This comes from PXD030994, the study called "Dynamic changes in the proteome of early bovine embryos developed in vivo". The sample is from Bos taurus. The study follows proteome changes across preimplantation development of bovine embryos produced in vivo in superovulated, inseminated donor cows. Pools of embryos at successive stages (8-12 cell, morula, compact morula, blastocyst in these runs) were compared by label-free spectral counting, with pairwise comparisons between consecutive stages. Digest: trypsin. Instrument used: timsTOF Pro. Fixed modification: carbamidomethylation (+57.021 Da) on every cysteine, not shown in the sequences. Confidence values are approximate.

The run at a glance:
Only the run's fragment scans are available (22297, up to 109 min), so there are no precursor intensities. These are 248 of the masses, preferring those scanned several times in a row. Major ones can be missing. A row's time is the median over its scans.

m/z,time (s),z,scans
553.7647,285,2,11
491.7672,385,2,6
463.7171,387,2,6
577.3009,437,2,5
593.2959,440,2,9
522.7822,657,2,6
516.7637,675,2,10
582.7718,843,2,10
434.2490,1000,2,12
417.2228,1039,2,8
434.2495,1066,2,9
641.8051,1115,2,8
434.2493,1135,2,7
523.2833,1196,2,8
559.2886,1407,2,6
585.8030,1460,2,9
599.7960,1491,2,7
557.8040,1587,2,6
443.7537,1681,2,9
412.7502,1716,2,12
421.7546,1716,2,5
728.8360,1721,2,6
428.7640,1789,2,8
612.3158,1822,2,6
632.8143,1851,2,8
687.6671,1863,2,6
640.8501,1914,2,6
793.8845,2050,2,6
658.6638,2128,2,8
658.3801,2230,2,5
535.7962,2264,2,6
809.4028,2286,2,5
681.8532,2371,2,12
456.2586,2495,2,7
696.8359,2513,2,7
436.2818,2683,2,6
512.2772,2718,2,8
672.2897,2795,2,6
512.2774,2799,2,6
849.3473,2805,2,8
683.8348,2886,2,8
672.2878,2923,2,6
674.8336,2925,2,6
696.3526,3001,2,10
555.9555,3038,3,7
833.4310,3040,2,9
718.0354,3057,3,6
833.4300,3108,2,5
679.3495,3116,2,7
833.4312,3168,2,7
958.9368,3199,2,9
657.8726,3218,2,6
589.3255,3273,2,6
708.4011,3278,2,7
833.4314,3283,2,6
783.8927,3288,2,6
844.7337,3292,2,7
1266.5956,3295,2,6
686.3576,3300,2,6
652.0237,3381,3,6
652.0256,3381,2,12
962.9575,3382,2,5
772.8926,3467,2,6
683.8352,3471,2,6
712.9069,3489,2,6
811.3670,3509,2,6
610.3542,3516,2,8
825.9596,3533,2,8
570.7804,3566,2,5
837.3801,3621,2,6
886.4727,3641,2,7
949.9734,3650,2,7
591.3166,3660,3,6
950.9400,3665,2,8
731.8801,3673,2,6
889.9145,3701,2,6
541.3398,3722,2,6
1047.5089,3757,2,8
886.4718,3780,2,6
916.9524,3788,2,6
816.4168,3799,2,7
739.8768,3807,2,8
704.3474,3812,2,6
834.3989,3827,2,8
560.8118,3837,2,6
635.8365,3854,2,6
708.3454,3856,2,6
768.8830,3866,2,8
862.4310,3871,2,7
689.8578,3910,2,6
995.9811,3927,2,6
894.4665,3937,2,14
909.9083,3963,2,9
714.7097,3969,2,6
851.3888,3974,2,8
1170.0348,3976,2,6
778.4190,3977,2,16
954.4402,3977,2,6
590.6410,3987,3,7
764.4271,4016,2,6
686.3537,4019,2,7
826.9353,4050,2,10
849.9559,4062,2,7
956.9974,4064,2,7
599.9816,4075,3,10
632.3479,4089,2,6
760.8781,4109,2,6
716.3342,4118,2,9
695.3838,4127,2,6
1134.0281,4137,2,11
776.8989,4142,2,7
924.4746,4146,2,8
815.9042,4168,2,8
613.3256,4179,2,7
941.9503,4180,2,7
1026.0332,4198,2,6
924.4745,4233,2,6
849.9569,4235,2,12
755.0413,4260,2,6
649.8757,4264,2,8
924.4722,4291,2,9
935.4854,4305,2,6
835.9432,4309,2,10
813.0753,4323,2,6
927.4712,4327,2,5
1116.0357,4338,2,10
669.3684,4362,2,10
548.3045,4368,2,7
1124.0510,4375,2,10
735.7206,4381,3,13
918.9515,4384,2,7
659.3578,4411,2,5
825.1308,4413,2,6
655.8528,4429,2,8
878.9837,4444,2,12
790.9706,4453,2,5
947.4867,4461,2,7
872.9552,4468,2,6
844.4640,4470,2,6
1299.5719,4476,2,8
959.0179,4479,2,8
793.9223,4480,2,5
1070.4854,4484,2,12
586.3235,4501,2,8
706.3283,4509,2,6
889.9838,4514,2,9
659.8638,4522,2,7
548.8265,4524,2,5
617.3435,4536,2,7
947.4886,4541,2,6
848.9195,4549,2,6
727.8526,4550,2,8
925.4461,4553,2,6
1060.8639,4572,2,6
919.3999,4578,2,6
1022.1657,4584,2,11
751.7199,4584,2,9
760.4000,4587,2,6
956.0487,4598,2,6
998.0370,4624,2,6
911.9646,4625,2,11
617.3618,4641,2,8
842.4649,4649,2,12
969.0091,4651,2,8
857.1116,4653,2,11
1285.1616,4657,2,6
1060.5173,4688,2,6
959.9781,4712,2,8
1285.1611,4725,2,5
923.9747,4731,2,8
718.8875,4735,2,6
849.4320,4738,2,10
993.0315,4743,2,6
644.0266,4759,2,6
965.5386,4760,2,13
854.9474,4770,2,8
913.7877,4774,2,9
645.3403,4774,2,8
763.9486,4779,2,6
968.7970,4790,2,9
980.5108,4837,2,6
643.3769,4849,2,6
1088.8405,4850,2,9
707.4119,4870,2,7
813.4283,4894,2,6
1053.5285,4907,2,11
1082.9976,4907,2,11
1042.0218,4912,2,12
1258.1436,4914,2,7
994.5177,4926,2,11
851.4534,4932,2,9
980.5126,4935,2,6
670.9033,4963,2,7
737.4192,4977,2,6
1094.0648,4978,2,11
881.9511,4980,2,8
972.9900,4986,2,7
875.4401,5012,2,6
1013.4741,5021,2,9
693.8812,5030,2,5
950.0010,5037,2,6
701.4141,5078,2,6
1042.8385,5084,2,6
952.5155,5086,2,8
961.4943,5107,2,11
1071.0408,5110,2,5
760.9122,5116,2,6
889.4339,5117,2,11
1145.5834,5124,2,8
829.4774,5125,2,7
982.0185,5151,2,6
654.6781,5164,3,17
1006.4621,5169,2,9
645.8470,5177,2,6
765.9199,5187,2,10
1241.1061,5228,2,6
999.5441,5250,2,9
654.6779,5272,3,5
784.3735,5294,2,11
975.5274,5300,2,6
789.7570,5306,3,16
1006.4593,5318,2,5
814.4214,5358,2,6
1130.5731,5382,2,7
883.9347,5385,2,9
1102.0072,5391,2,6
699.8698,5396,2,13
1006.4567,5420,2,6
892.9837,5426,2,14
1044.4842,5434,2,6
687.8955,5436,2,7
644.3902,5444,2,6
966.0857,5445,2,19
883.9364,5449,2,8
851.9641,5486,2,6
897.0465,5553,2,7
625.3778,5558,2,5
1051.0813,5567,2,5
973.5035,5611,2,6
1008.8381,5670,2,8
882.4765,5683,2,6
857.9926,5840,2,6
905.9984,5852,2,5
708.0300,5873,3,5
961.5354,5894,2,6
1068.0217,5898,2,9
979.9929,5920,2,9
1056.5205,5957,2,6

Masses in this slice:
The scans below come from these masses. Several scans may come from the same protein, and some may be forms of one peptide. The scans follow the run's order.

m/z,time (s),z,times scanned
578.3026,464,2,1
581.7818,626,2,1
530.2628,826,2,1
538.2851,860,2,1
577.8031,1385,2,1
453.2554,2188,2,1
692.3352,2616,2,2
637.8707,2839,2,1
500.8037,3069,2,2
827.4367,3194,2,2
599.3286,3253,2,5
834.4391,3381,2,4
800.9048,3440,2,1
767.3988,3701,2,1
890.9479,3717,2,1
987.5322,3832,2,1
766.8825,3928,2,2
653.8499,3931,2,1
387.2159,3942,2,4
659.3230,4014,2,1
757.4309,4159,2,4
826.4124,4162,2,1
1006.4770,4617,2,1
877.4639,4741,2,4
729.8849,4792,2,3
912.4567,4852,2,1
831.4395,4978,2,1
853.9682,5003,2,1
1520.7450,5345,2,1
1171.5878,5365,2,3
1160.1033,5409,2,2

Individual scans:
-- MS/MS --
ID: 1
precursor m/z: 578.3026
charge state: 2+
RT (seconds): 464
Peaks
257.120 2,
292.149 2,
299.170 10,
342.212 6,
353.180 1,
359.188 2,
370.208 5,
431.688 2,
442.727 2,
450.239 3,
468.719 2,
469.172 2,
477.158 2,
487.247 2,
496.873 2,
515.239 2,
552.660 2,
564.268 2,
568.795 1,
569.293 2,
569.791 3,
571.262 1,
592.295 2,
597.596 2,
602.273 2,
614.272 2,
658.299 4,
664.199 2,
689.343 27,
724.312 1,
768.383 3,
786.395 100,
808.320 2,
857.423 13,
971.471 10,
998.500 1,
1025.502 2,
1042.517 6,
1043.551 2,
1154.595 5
Likeliest peptide: IANAPPSEQTK
Confidence: 0.99
Fragment matches:
b3: 299.170
a4: 342.212
b4-NH3: 353.180
y3-NH3: 359.188
b4: 370.208
b5-NH3: 450.239
y4-H2O: 487.247
parent-H2O++: 569.293
parent-NH3++: 569.791
y5: 592.295
y6: 689.343
y7-H2O: 768.383
y7: 786.395
y8: 857.423
y9: 971.471
y10-NH3: 1025.502
y10: 1042.517

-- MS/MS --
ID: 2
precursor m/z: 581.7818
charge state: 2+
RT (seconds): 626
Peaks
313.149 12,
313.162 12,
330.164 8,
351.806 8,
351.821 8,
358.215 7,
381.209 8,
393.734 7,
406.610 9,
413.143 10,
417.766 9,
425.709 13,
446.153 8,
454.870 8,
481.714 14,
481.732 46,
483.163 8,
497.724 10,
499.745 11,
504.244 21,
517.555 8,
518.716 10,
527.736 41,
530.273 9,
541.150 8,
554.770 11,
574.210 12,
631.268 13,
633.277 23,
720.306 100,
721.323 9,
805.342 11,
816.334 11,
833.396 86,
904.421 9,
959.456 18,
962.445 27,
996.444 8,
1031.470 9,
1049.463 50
Likeliest peptide: ISELSEDNQK
Confidence: 0.99
Fragment matches:
b3: 330.164
internal SEDN: 446.153
y8++: 481.732
y4: 504.244
b5: 530.273
y5: 633.277
y6: 720.306
y7: 833.396
y8: 962.445
y9-H2O: 1031.470
y9: 1049.463

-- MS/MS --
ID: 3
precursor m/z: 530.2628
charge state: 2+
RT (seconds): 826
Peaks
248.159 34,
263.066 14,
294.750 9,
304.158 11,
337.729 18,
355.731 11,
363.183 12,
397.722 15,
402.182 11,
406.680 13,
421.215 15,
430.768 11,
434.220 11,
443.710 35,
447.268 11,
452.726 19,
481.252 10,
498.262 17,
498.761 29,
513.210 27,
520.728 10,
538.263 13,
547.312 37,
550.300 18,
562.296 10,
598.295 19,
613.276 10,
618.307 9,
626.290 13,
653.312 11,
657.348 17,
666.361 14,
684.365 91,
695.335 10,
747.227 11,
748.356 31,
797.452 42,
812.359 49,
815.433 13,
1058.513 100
Likeliest peptide: DM(+15.99)IHIADTK
Confidence: 0.90
Fragment matches:
y2: 248.159
b2: 263.066
y3: 363.183
b7++: 406.680
y4: 434.220
parent-CH4SO++: 498.262
b4: 513.210
y5: 547.312
b5-CH4SO: 562.296
a5: 598.295
b5: 626.290
y6-H2O: 666.361
y6: 684.365
b7-CH4SO: 748.356
y7: 797.452
b7: 812.359

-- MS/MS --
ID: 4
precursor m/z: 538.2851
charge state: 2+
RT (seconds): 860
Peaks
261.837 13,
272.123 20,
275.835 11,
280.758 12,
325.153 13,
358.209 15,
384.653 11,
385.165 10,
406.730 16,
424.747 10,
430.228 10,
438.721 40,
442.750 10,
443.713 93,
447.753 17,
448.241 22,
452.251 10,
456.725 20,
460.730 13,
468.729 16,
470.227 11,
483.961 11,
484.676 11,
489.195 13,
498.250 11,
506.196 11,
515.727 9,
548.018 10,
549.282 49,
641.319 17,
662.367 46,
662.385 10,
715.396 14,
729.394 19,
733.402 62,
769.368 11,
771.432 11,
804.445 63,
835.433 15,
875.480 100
Likeliest peptide: AEAAALTETAK
Confidence: 0.99
Fragment matches:
b3: 272.123
b4-H2O: 325.153
y7-H2O++: 358.209
y4-H2O: 430.228
y4: 448.241
y5: 549.282
y6: 662.367
y7-H2O: 715.396
y7: 733.402
y8: 804.445
y9: 875.480

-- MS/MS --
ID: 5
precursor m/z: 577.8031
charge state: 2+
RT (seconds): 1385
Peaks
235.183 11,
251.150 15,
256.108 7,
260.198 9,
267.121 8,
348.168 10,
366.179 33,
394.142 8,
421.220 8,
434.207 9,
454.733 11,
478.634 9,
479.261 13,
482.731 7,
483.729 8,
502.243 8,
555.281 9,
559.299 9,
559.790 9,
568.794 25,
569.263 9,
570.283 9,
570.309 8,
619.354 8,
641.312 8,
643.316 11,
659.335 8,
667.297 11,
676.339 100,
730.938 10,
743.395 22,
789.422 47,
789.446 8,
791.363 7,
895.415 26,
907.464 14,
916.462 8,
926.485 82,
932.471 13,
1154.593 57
Likeliest peptide: EVHLGACGALK
Confidence: 0.90
Fragment matches:
internal HL: 251.150
y2: 260.198
b3-H2O: 348.168
b3: 366.179
b4: 479.261
parent-H2O++: 568.794
y7: 676.339
y8: 789.422
b9: 895.415
y9: 926.485
parent: 1154.593

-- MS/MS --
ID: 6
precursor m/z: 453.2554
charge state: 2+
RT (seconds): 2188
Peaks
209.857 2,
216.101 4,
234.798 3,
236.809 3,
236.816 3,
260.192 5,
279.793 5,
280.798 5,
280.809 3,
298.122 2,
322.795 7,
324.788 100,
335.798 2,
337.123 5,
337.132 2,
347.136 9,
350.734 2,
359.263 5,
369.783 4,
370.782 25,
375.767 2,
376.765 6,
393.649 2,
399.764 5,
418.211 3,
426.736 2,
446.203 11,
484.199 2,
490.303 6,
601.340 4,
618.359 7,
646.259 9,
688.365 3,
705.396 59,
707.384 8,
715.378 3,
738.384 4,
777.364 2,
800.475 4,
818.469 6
Likeliest peptide: SLSQMVLK
Confidence: 0.99
Fragment matches:
y2: 260.192
internal SQM: 347.136
y3: 359.263
internal SQMV: 446.203
y4: 490.303
y5-NH3: 601.340
y5: 618.359
y6-NH3: 688.365
y6: 705.396
y7-H2O: 800.475
y7: 818.469

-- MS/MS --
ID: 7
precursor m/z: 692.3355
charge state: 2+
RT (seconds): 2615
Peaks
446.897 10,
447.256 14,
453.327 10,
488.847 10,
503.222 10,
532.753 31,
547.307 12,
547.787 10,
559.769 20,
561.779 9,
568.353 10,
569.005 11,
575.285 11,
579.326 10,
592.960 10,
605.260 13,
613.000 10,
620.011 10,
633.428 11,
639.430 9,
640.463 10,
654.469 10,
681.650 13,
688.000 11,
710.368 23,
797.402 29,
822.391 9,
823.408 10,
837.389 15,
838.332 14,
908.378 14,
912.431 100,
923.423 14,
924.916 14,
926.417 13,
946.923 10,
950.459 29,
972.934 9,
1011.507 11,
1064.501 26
Likeliest peptide: not identified

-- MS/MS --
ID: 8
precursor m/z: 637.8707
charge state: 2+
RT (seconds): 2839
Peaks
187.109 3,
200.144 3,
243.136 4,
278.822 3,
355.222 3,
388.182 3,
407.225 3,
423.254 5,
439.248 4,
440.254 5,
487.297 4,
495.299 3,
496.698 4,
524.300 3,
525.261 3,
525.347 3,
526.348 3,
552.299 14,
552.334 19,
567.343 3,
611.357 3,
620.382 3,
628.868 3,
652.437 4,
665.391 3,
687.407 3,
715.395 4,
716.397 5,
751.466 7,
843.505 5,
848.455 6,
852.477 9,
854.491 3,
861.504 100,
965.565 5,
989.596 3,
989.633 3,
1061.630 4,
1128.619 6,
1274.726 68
Likeliest peptide: DVAKPVIELYK
Confidence: 0.99
Fragment matches:
a2: 187.109
y3: 423.254
y8++: 495.299
y4: 552.299
internal PVIEL: 552.334
parent-H2O++: 628.868
y5: 665.391
internal PVIELY: 715.395
y7-H2O: 843.505
b8: 852.477
y7: 861.504
b9: 965.565
y8: 989.596
b10: 1128.619
parent: 1274.726

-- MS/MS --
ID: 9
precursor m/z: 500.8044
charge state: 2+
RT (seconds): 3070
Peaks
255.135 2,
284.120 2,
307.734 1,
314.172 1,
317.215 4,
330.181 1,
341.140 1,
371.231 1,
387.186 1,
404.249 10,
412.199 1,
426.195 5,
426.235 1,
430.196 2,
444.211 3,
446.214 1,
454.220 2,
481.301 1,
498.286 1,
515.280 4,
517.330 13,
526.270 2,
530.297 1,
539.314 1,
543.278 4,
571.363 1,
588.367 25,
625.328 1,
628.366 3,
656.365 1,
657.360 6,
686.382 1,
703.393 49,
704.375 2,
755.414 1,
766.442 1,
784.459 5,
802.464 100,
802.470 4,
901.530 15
Likeliest peptide: VVVDALSGLK
Confidence: 0.99
Fragment matches:
y3: 317.215
internal DALS: 387.186
y4: 404.249
y5: 517.330
y6: 588.367
y7: 703.393
y8: 802.464
y9: 901.530

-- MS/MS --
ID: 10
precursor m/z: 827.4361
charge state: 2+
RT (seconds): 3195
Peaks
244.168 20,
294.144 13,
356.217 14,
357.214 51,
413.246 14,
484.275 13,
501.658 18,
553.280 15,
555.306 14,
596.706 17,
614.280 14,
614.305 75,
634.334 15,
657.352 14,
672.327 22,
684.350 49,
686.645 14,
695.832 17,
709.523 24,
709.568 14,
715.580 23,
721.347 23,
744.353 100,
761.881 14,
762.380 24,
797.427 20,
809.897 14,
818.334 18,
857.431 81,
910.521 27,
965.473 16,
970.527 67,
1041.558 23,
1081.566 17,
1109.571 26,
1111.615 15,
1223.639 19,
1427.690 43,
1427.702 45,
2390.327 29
Likeliest peptide: LLEQEALLEQQDPK
Confidence: 0.99
Fragment matches:
y2: 244.168
b3: 356.217
b4: 484.275
b6: 684.350
y6: 744.353
y13-H2O++: 761.881
y13-NH3++: 762.380
b7: 797.427
y7: 857.431
b8: 910.521
y8: 970.527
y9: 1041.558
y12: 1427.702

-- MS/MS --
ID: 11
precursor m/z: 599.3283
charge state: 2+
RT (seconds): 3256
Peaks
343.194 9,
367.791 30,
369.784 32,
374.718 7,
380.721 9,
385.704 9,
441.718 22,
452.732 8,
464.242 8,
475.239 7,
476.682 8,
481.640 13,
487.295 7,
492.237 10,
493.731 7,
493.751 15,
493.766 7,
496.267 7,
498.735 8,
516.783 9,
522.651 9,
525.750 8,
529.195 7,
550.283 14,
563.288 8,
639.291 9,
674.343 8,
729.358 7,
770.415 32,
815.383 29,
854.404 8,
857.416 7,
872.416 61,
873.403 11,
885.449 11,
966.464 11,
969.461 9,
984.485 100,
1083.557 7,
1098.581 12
Likeliest peptide: VLIGSSFYPSK
Confidence: 0.90
Fragment matches:
y7: 815.383
y8-H2O: 854.404
y8: 872.416
y10: 1098.581

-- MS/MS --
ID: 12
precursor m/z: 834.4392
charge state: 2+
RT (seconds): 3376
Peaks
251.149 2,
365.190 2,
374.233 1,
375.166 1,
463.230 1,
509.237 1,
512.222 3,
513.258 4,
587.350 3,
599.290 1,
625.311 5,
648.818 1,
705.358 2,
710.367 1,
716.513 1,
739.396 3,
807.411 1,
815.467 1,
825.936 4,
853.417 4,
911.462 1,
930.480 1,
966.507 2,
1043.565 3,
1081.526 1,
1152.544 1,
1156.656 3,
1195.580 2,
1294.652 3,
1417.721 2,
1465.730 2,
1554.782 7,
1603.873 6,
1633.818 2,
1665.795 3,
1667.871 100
Likeliest peptide: LHNM(+15.99)IIDLDNVVQK
Confidence: 0.99
Fragment matches:
b2: 251.149
b3: 365.190
y3: 374.233
internal NM(+15.99)I: 375.166
b4: 512.222
y5: 587.350
b5: 625.311
y7: 815.467
parent-NH3++: 825.936
b7: 853.417
y8: 930.480
b8: 966.507
y9: 1043.565
b9: 1081.526
y10: 1156.656
b10: 1195.580
b11: 1294.652
y12: 1417.721
y13: 1554.782
parent: 1667.871

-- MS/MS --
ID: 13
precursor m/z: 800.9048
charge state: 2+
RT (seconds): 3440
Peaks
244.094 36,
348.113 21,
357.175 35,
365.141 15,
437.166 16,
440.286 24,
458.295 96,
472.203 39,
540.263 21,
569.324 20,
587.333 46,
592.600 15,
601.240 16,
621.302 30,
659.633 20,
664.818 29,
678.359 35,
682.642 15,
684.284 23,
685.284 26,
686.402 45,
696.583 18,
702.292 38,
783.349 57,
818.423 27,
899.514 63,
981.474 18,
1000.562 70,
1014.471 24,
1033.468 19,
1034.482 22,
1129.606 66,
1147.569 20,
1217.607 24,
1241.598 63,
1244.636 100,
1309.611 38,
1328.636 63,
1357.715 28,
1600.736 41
Likeliest peptide: DQLDETVNVEPLTK
Confidence: 0.99
Fragment matches:
b2: 244.094
b3: 357.175
y4-H2O: 440.286
y4: 458.295
b4: 472.203
y5-H2O: 569.324
y5: 587.333
b5: 601.240
b6-H2O: 684.284
y6: 686.402
b6: 702.292
b7-H2O: 783.349
y8: 899.514
y9: 1000.562
b9: 1014.471
y10: 1129.606
y11: 1244.636
y12: 1357.715

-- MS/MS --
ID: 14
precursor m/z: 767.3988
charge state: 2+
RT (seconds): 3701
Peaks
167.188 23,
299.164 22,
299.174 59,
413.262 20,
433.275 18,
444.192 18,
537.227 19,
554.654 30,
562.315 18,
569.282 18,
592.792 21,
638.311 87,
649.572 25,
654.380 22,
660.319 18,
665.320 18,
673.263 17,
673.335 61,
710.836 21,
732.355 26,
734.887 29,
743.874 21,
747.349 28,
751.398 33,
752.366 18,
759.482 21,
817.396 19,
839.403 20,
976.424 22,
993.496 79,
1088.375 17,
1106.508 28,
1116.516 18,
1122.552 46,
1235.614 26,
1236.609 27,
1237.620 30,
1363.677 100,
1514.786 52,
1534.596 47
Likeliest peptide: AVQLENQLENFTK
Confidence: 0.99
Fragment matches:
b3: 299.174
y5: 638.311
y11-H2O++: 673.335
y6: 751.398
y8: 993.496
y9: 1122.552
y10: 1235.614
y10 isotope: 1236.609
y10 2nd isotope: 1237.620
y11: 1363.677

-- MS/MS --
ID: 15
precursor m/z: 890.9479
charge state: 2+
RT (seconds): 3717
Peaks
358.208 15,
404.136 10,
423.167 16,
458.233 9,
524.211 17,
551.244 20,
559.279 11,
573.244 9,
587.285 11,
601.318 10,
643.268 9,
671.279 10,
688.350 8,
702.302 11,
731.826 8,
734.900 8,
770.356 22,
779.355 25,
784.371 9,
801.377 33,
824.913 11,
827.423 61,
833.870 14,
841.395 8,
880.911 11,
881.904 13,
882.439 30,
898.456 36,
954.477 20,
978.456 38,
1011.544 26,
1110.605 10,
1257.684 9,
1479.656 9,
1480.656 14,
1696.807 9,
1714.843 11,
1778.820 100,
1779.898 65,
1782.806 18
Likeliest peptide: FM(+15.99)QTFVLAPEGSVPNK
Confidence: 0.90
Fragment matches:
y3: 358.208
b3: 423.167
b4: 524.211
b5: 671.279
y14-H2O++: 734.900
b6: 770.356
y8: 827.423
parent-NH3++: 882.439
y9: 898.456
b8: 954.477
y10: 1011.544
y11: 1110.605
y12: 1257.684
Likely interfering peptide: LWGTEDVAQDIQEM(+15.99)K (2+, m/z 889.91): y4 551.244, b5 587.285, b6 702.302, y6 779.355, b7 801.377, y8 978.456, y13 1479.656

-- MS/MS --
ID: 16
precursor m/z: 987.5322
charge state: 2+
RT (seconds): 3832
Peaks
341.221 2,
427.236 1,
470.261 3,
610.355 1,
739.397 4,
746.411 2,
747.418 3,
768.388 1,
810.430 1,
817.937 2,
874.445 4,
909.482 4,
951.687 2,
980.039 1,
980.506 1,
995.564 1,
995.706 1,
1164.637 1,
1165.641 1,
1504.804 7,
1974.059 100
Likeliest peptide: IINEPTAAAIAYGLDRTGK
Confidence: 0.90
Fragment matches:
b3: 341.221
b4: 470.261
b7: 739.397
y7: 746.411
b8: 810.430
y17++: 874.445
y8: 909.482
y9: 980.506
y11: 1164.637
y11 isotope: 1165.641
y15: 1504.804
parent: 1974.059

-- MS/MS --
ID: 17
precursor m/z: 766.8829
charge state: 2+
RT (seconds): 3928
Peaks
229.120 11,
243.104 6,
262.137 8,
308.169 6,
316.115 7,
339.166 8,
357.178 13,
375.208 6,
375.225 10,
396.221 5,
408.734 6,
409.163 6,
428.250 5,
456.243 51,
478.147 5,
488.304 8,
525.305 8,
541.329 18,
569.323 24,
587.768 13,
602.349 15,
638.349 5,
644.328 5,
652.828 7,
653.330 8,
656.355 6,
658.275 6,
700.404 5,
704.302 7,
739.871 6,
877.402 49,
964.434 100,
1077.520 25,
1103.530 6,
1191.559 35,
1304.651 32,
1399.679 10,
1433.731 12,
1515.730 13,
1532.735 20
Likeliest peptide: VELNISCDNLLDK
Confidence: 0.99
Fragment matches:
b2: 229.120
y2: 262.137
y3: 375.225
a4: 428.250
b4: 456.243
y4: 488.304
a5: 541.329
b5: 569.323
y10-NH3++: 587.768
y5: 602.349
b6-H2O: 638.349
y11++: 652.828
y11++ isotope: 653.330
b6: 656.355
y7: 877.402
y8: 964.434
y9: 1077.520
y10: 1191.559
y11: 1304.651

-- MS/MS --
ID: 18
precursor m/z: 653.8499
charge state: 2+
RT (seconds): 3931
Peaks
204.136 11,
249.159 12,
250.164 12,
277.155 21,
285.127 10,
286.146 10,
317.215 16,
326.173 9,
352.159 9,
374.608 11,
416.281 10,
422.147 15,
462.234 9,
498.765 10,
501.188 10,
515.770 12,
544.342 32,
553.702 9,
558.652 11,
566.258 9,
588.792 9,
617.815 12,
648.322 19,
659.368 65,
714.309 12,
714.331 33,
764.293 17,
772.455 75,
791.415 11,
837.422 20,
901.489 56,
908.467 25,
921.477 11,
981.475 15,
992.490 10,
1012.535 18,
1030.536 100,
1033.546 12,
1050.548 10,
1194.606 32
Likeliest peptide: LYEEIDQVLGK
Confidence: 0.99
Fragment matches:
y2: 204.136
a2: 249.159
b2: 277.155
y3: 317.215
y4: 416.281
y9++: 515.770
y5: 544.342
y10-NH3++: 588.792
b5: 648.322
y6: 659.368
y7: 772.455
y8: 901.489
y9-H2O: 1012.535
y9: 1030.536

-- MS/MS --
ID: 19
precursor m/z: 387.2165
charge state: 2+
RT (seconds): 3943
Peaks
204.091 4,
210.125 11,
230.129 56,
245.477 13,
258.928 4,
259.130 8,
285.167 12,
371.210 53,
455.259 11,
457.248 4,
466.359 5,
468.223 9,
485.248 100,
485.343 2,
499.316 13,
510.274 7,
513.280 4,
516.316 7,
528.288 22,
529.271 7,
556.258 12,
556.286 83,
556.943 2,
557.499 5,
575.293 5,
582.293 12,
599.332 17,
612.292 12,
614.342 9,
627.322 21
Likeliest peptide: RQEAAAK
Confidence: 0.35
Runners-up: something else, 0.65
Fragment matches:
b2: 285.167
b4-NH3: 468.223
b4: 485.248
a5: 528.288
b5: 556.286
b6: 627.322

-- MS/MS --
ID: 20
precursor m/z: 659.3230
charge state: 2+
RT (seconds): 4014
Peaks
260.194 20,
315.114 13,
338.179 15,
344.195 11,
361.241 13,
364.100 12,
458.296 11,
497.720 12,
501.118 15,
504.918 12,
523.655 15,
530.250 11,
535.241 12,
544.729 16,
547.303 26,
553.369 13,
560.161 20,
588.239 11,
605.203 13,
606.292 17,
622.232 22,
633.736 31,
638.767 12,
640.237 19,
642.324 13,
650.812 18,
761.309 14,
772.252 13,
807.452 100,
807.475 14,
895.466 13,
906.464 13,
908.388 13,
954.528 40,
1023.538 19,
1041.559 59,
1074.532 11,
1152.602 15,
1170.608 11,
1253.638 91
Likeliest peptide: M(+15.99)ESFFLGETLK
Confidence: 0.99
Fragment matches:
y2: 260.194
y3: 361.241
y5: 547.303
b5-H2O: 640.237
y7: 807.452
y8: 954.528
y9-H2O: 1023.538
y9: 1041.559

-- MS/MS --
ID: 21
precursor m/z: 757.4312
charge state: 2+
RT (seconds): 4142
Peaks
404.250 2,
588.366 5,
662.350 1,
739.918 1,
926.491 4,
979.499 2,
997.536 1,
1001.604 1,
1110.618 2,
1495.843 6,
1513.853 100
Likeliest peptide: EVERVVVDALSGLK
Confidence: 0.60
Runners-up: something else, 0.40
Fragment matches:
y4: 404.250
y6: 588.366
b8: 926.491
b9: 997.536
b10: 1110.618
parent: 1513.853

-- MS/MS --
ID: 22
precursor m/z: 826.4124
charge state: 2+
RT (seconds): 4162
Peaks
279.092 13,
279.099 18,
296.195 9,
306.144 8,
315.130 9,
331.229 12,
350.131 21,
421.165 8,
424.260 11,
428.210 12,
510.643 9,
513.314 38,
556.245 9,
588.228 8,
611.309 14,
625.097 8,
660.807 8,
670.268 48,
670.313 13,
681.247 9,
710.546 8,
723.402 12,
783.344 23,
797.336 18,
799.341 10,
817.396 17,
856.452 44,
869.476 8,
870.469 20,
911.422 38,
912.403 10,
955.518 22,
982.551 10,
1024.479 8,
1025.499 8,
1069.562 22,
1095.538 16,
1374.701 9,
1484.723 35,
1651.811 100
Likeliest peptide: LSLQDALQISSDSM(+15.99)K
Confidence: 0.90
Fragment matches:
b3-H2O: 296.195
internal QDA: 315.130
b4-H2O: 424.260
internal LQDA: 428.210
b6-NH3: 611.309
y12-H2O++: 660.807
y6: 670.268
b7-H2O: 723.402
y7: 783.344
parent-H2O++: 817.396
b8: 869.476
y8: 911.422
b9: 982.551
y9: 1024.479
y10: 1095.538
parent: 1651.811
Likely interfering peptide: DYAAYNVLDDPQLR (2+, m/z 826.90): b3 350.131, y4 513.314, y7 856.452, y8 955.518, y9 1069.562, y12 1374.701

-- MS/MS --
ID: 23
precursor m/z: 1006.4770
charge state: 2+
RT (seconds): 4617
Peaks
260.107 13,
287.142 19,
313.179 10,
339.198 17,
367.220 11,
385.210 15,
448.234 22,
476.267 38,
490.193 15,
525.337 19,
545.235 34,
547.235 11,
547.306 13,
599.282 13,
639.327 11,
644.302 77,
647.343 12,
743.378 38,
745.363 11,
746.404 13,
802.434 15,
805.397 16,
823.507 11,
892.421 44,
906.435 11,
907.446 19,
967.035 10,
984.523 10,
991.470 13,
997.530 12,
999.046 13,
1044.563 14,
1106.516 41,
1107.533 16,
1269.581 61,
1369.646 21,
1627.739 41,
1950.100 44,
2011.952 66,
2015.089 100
Likeliest peptide: ADVVCVVYDVSEEATVEK
Confidence: 0.99
Fragment matches:
internal VC: 260.107
b4: 385.210
y4: 476.267
b5: 545.235
y5: 547.306
b6: 644.302
b7: 743.378
y7: 805.397
y8: 892.421
b8: 906.435
y10: 1106.516
y11: 1269.581
y14: 1627.739
parent: 2011.952

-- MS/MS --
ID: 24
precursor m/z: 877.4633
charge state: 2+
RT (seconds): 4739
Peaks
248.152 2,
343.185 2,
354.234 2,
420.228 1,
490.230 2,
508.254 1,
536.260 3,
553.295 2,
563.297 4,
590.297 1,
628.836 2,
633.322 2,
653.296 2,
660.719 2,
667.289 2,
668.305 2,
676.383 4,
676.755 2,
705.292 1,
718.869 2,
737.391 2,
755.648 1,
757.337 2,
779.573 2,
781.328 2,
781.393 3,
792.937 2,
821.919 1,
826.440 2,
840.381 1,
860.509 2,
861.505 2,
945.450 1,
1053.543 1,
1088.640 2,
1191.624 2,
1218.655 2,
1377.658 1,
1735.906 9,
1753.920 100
Likeliest peptide: NGGLGHMNIALLSDLTK
Confidence: 0.90
Fragment matches:
a6: 508.254
b6: 536.260
y5: 563.297
b7: 667.289
y6: 676.383
b8: 781.328
y8: 860.509
b12: 1191.624
y11: 1218.655
parent: 1753.920

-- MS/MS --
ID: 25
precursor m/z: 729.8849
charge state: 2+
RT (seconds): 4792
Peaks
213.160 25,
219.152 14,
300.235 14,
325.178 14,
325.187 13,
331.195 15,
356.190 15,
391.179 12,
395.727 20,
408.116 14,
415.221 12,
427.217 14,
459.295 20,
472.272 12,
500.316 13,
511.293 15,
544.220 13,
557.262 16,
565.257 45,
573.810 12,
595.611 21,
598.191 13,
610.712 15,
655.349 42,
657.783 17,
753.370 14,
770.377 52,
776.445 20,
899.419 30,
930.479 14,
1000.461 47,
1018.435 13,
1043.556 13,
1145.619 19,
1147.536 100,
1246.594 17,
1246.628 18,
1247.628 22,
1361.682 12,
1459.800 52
Likeliest peptide: VLVFTEDGYFLR
Confidence: 0.99
Fragment matches:
b2: 213.160
b4: 459.295
y9-H2O++: 565.257
y5: 655.349
y6: 770.377
y7: 899.419
y8: 1000.461
y9: 1147.536
y10: 1246.594

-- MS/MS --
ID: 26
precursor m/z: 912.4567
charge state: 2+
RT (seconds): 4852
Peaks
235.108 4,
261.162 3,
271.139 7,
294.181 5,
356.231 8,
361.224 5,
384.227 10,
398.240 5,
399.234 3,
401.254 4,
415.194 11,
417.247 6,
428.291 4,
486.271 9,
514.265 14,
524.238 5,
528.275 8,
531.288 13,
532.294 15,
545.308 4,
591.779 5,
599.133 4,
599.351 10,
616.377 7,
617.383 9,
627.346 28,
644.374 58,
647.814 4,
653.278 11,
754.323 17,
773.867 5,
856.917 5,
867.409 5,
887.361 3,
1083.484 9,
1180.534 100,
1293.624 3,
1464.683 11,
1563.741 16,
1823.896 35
Likeliest peptide: LFVGNLPTDITEDDFK
Confidence: 0.99
Fragment matches:
b2: 261.162
internal VGN: 271.139
y2: 294.181
internal VGNL: 384.227
b4-H2O: 399.234
b4: 417.247
b5-NH3: 514.265
y4: 524.238
b5: 531.288
a6: 616.377
b6-NH3: 627.346
b6: 644.374
y5: 653.278
y6: 754.323
y14-NH3++: 773.867
y7: 867.409
y9: 1083.484
y10: 1180.534
y11: 1293.624
y13: 1464.683
y14: 1563.741
parent: 1823.896

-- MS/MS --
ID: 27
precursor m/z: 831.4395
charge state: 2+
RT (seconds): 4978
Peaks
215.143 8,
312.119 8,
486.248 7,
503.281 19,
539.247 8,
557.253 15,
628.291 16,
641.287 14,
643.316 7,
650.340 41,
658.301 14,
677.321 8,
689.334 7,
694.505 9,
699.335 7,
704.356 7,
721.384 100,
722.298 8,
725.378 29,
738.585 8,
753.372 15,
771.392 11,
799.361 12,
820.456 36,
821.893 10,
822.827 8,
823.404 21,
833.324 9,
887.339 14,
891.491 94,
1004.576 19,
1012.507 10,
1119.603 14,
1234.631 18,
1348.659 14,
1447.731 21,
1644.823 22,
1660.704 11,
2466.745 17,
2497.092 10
Likeliest peptide: TIVNDDLAVAFNELK
Confidence: 0.99
Fragment matches:
b2: 215.143
y4-NH3: 486.248
y4: 503.281
b6-NH3: 641.287
y5: 650.340
b6: 658.301
y6-NH3: 704.356
y6: 721.384
b7-H2O: 753.372
b7: 771.392
y7: 820.456
y8: 891.491
y9: 1004.576
y10: 1119.603
y11: 1234.631
y12: 1348.659
y13: 1447.731

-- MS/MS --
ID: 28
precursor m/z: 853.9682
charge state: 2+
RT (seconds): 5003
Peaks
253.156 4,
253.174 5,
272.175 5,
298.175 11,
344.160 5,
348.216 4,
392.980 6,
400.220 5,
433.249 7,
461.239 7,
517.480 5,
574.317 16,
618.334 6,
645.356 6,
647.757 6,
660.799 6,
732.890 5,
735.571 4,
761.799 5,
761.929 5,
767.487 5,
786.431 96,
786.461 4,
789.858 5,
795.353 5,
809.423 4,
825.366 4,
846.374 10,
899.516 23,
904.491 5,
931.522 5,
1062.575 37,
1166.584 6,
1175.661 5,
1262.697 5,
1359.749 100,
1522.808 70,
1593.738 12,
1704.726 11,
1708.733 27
Likeliest peptide: ALYPSIYLPAALEGTK
Confidence: 0.99
Fragment matches:
internal PSI: 298.175
internal LYPS: 461.239
internal PSIYL: 574.317
b6: 645.356
y8: 786.431
y9: 899.516
y10: 1062.575
y11: 1175.661
y12: 1262.697
y13: 1359.749
y14: 1522.808

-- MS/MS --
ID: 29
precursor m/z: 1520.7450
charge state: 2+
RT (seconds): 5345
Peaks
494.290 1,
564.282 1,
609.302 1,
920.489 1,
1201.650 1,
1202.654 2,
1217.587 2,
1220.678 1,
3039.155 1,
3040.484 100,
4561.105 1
Likeliest peptide: LFNSFPITVTVPQEVSSPNFM(+15.99)ENVAEK
Confidence: 0.60
Runners-up: something else, 0.40
Fragment matches:
b5: 609.302
b8: 920.489
b11-H2O: 1201.650
b11-NH3: 1202.654
y11-CH4SO: 1217.587
parent: 3040.484

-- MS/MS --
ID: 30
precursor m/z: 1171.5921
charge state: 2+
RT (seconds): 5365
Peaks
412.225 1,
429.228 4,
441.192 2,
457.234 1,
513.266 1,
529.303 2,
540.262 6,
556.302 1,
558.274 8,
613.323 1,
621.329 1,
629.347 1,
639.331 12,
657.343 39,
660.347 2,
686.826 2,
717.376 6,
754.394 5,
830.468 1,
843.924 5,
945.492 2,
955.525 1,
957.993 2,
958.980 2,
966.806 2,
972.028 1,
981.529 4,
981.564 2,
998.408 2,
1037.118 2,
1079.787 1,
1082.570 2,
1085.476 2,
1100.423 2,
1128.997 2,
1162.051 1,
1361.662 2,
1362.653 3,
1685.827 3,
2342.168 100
Likeliest peptide: ETVVEVPQVTWEDIGGLEDVK
Confidence: 0.99
Fragment matches:
b4: 429.228
b5-H2O: 540.262
b5: 558.274
a6: 629.347
b6-H2O: 639.331
b6: 657.343
y6: 660.347
y7: 717.376
b7: 754.394
y8: 830.468
y9: 945.492
b9: 981.529
b10: 1082.570
y12: 1361.662
y15: 1685.827
parent: 2342.168

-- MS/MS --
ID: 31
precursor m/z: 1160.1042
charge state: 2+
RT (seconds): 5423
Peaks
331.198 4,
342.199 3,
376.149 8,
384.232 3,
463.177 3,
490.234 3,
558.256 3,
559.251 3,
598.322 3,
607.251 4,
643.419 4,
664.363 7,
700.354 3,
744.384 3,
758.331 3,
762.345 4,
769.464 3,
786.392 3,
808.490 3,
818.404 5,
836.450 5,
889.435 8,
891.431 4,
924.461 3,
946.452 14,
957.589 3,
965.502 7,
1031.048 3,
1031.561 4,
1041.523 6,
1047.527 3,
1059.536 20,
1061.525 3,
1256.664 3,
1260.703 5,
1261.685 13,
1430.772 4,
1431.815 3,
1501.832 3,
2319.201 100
Likeliest peptide: LIDM(+15.99)LSEAGLPVVEATSFVSPK
Confidence: 0.90
Fragment matches:
y3: 331.198
b3: 342.199
y6: 664.363
b7: 818.404
y8: 836.450
b8: 889.435
b9: 946.452
y9: 965.502
b10-H2O: 1041.523
y10-NH3: 1047.527
b10: 1059.536
y12: 1260.703
y14: 1430.772
y15: 1501.832
parent: 2319.201

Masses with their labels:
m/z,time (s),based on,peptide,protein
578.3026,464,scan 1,IANAPPSEQTK,PADI6
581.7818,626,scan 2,ISELSEDNQK,GTPBP4
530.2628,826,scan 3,DM(+15.99)IHIADTK,EIF3L
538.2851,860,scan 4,AEAAALTETAK,Multidrug resistance-associated protein 4 (G3MW12)
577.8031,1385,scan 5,EVHLGACGALK,CTNND1
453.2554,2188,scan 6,SLSQMVLK,PADI6
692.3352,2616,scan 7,unknown,-
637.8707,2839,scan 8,DVAKPVIELYK,AK4
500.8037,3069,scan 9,VVVDALSGLK,CKMT1
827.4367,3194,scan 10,LLEQEALLEQQDPK,FMNL2
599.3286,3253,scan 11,VLIGSSFYPSK,PADI6
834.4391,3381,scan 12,LHNM(+15.99)IIDLDNVVQK,IMMT
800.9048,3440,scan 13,DQLDETVNVEPLTK,DCTN1
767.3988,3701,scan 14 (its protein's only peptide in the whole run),AVQLENQLENFTK,MFN1 (rests on one peptide)
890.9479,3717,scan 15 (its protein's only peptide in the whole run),FM(+15.99)QTFVLAPEGSVPNK,G3BP2 (rests on one peptide)
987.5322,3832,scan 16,IINEPTAAAIAYGLDRTGK,HSPA1A (or a close relative)
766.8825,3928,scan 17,VELNISCDNLLDK,CPNE3
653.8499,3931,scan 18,LYEEIDQVLGK,CYP20A1
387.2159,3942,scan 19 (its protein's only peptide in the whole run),RQEAAAK (only a guess),"CHD1L, if the peptide is right (rests on one peptide)"
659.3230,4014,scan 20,M(+15.99)ESFFLGETLK,MAN1B1
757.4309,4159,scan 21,EVERVVVDALSGLK (uncertain),"CKMT1, if the peptide is right"
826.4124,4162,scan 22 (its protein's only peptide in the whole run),LSLQDALQISSDSM(+15.99)K,URGCP (rests on one peptide)
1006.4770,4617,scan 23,ADVVCVVYDVSEEATVEK,RHOT2
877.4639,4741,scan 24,NGGLGHMNIALLSDLTK,PRDX3
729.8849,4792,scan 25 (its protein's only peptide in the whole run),VLVFTEDGYFLR,NHLRC3 (rests on one peptide)
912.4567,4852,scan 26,LFVGNLPTDITEDDFK,PSPC1
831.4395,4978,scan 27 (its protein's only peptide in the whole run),TIVNDDLAVAFNELK,MPP7 (rests on one peptide)
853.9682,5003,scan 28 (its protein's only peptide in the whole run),ALYPSIYLPAALEGTK,HYAL1 (rests on one peptide)
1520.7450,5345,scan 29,LFNSFPITVTVPQEVSSPNFM(+15.99)ENVAEK (uncertain),"CLU, if the peptide is right"
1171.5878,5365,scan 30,ETVVEVPQVTWEDIGGLEDVK,VCP
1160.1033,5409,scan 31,LIDM(+15.99)LSEAGLPVVEATSFVSPK,HMGCL

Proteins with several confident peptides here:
- Scans 1, 6 and 11: 3 peptides of Protein-arginine deiminase (PADI6, A0AAA9TGP5). These scans cover residues 178-185, 431-441 and 590-600 of its 688 residues.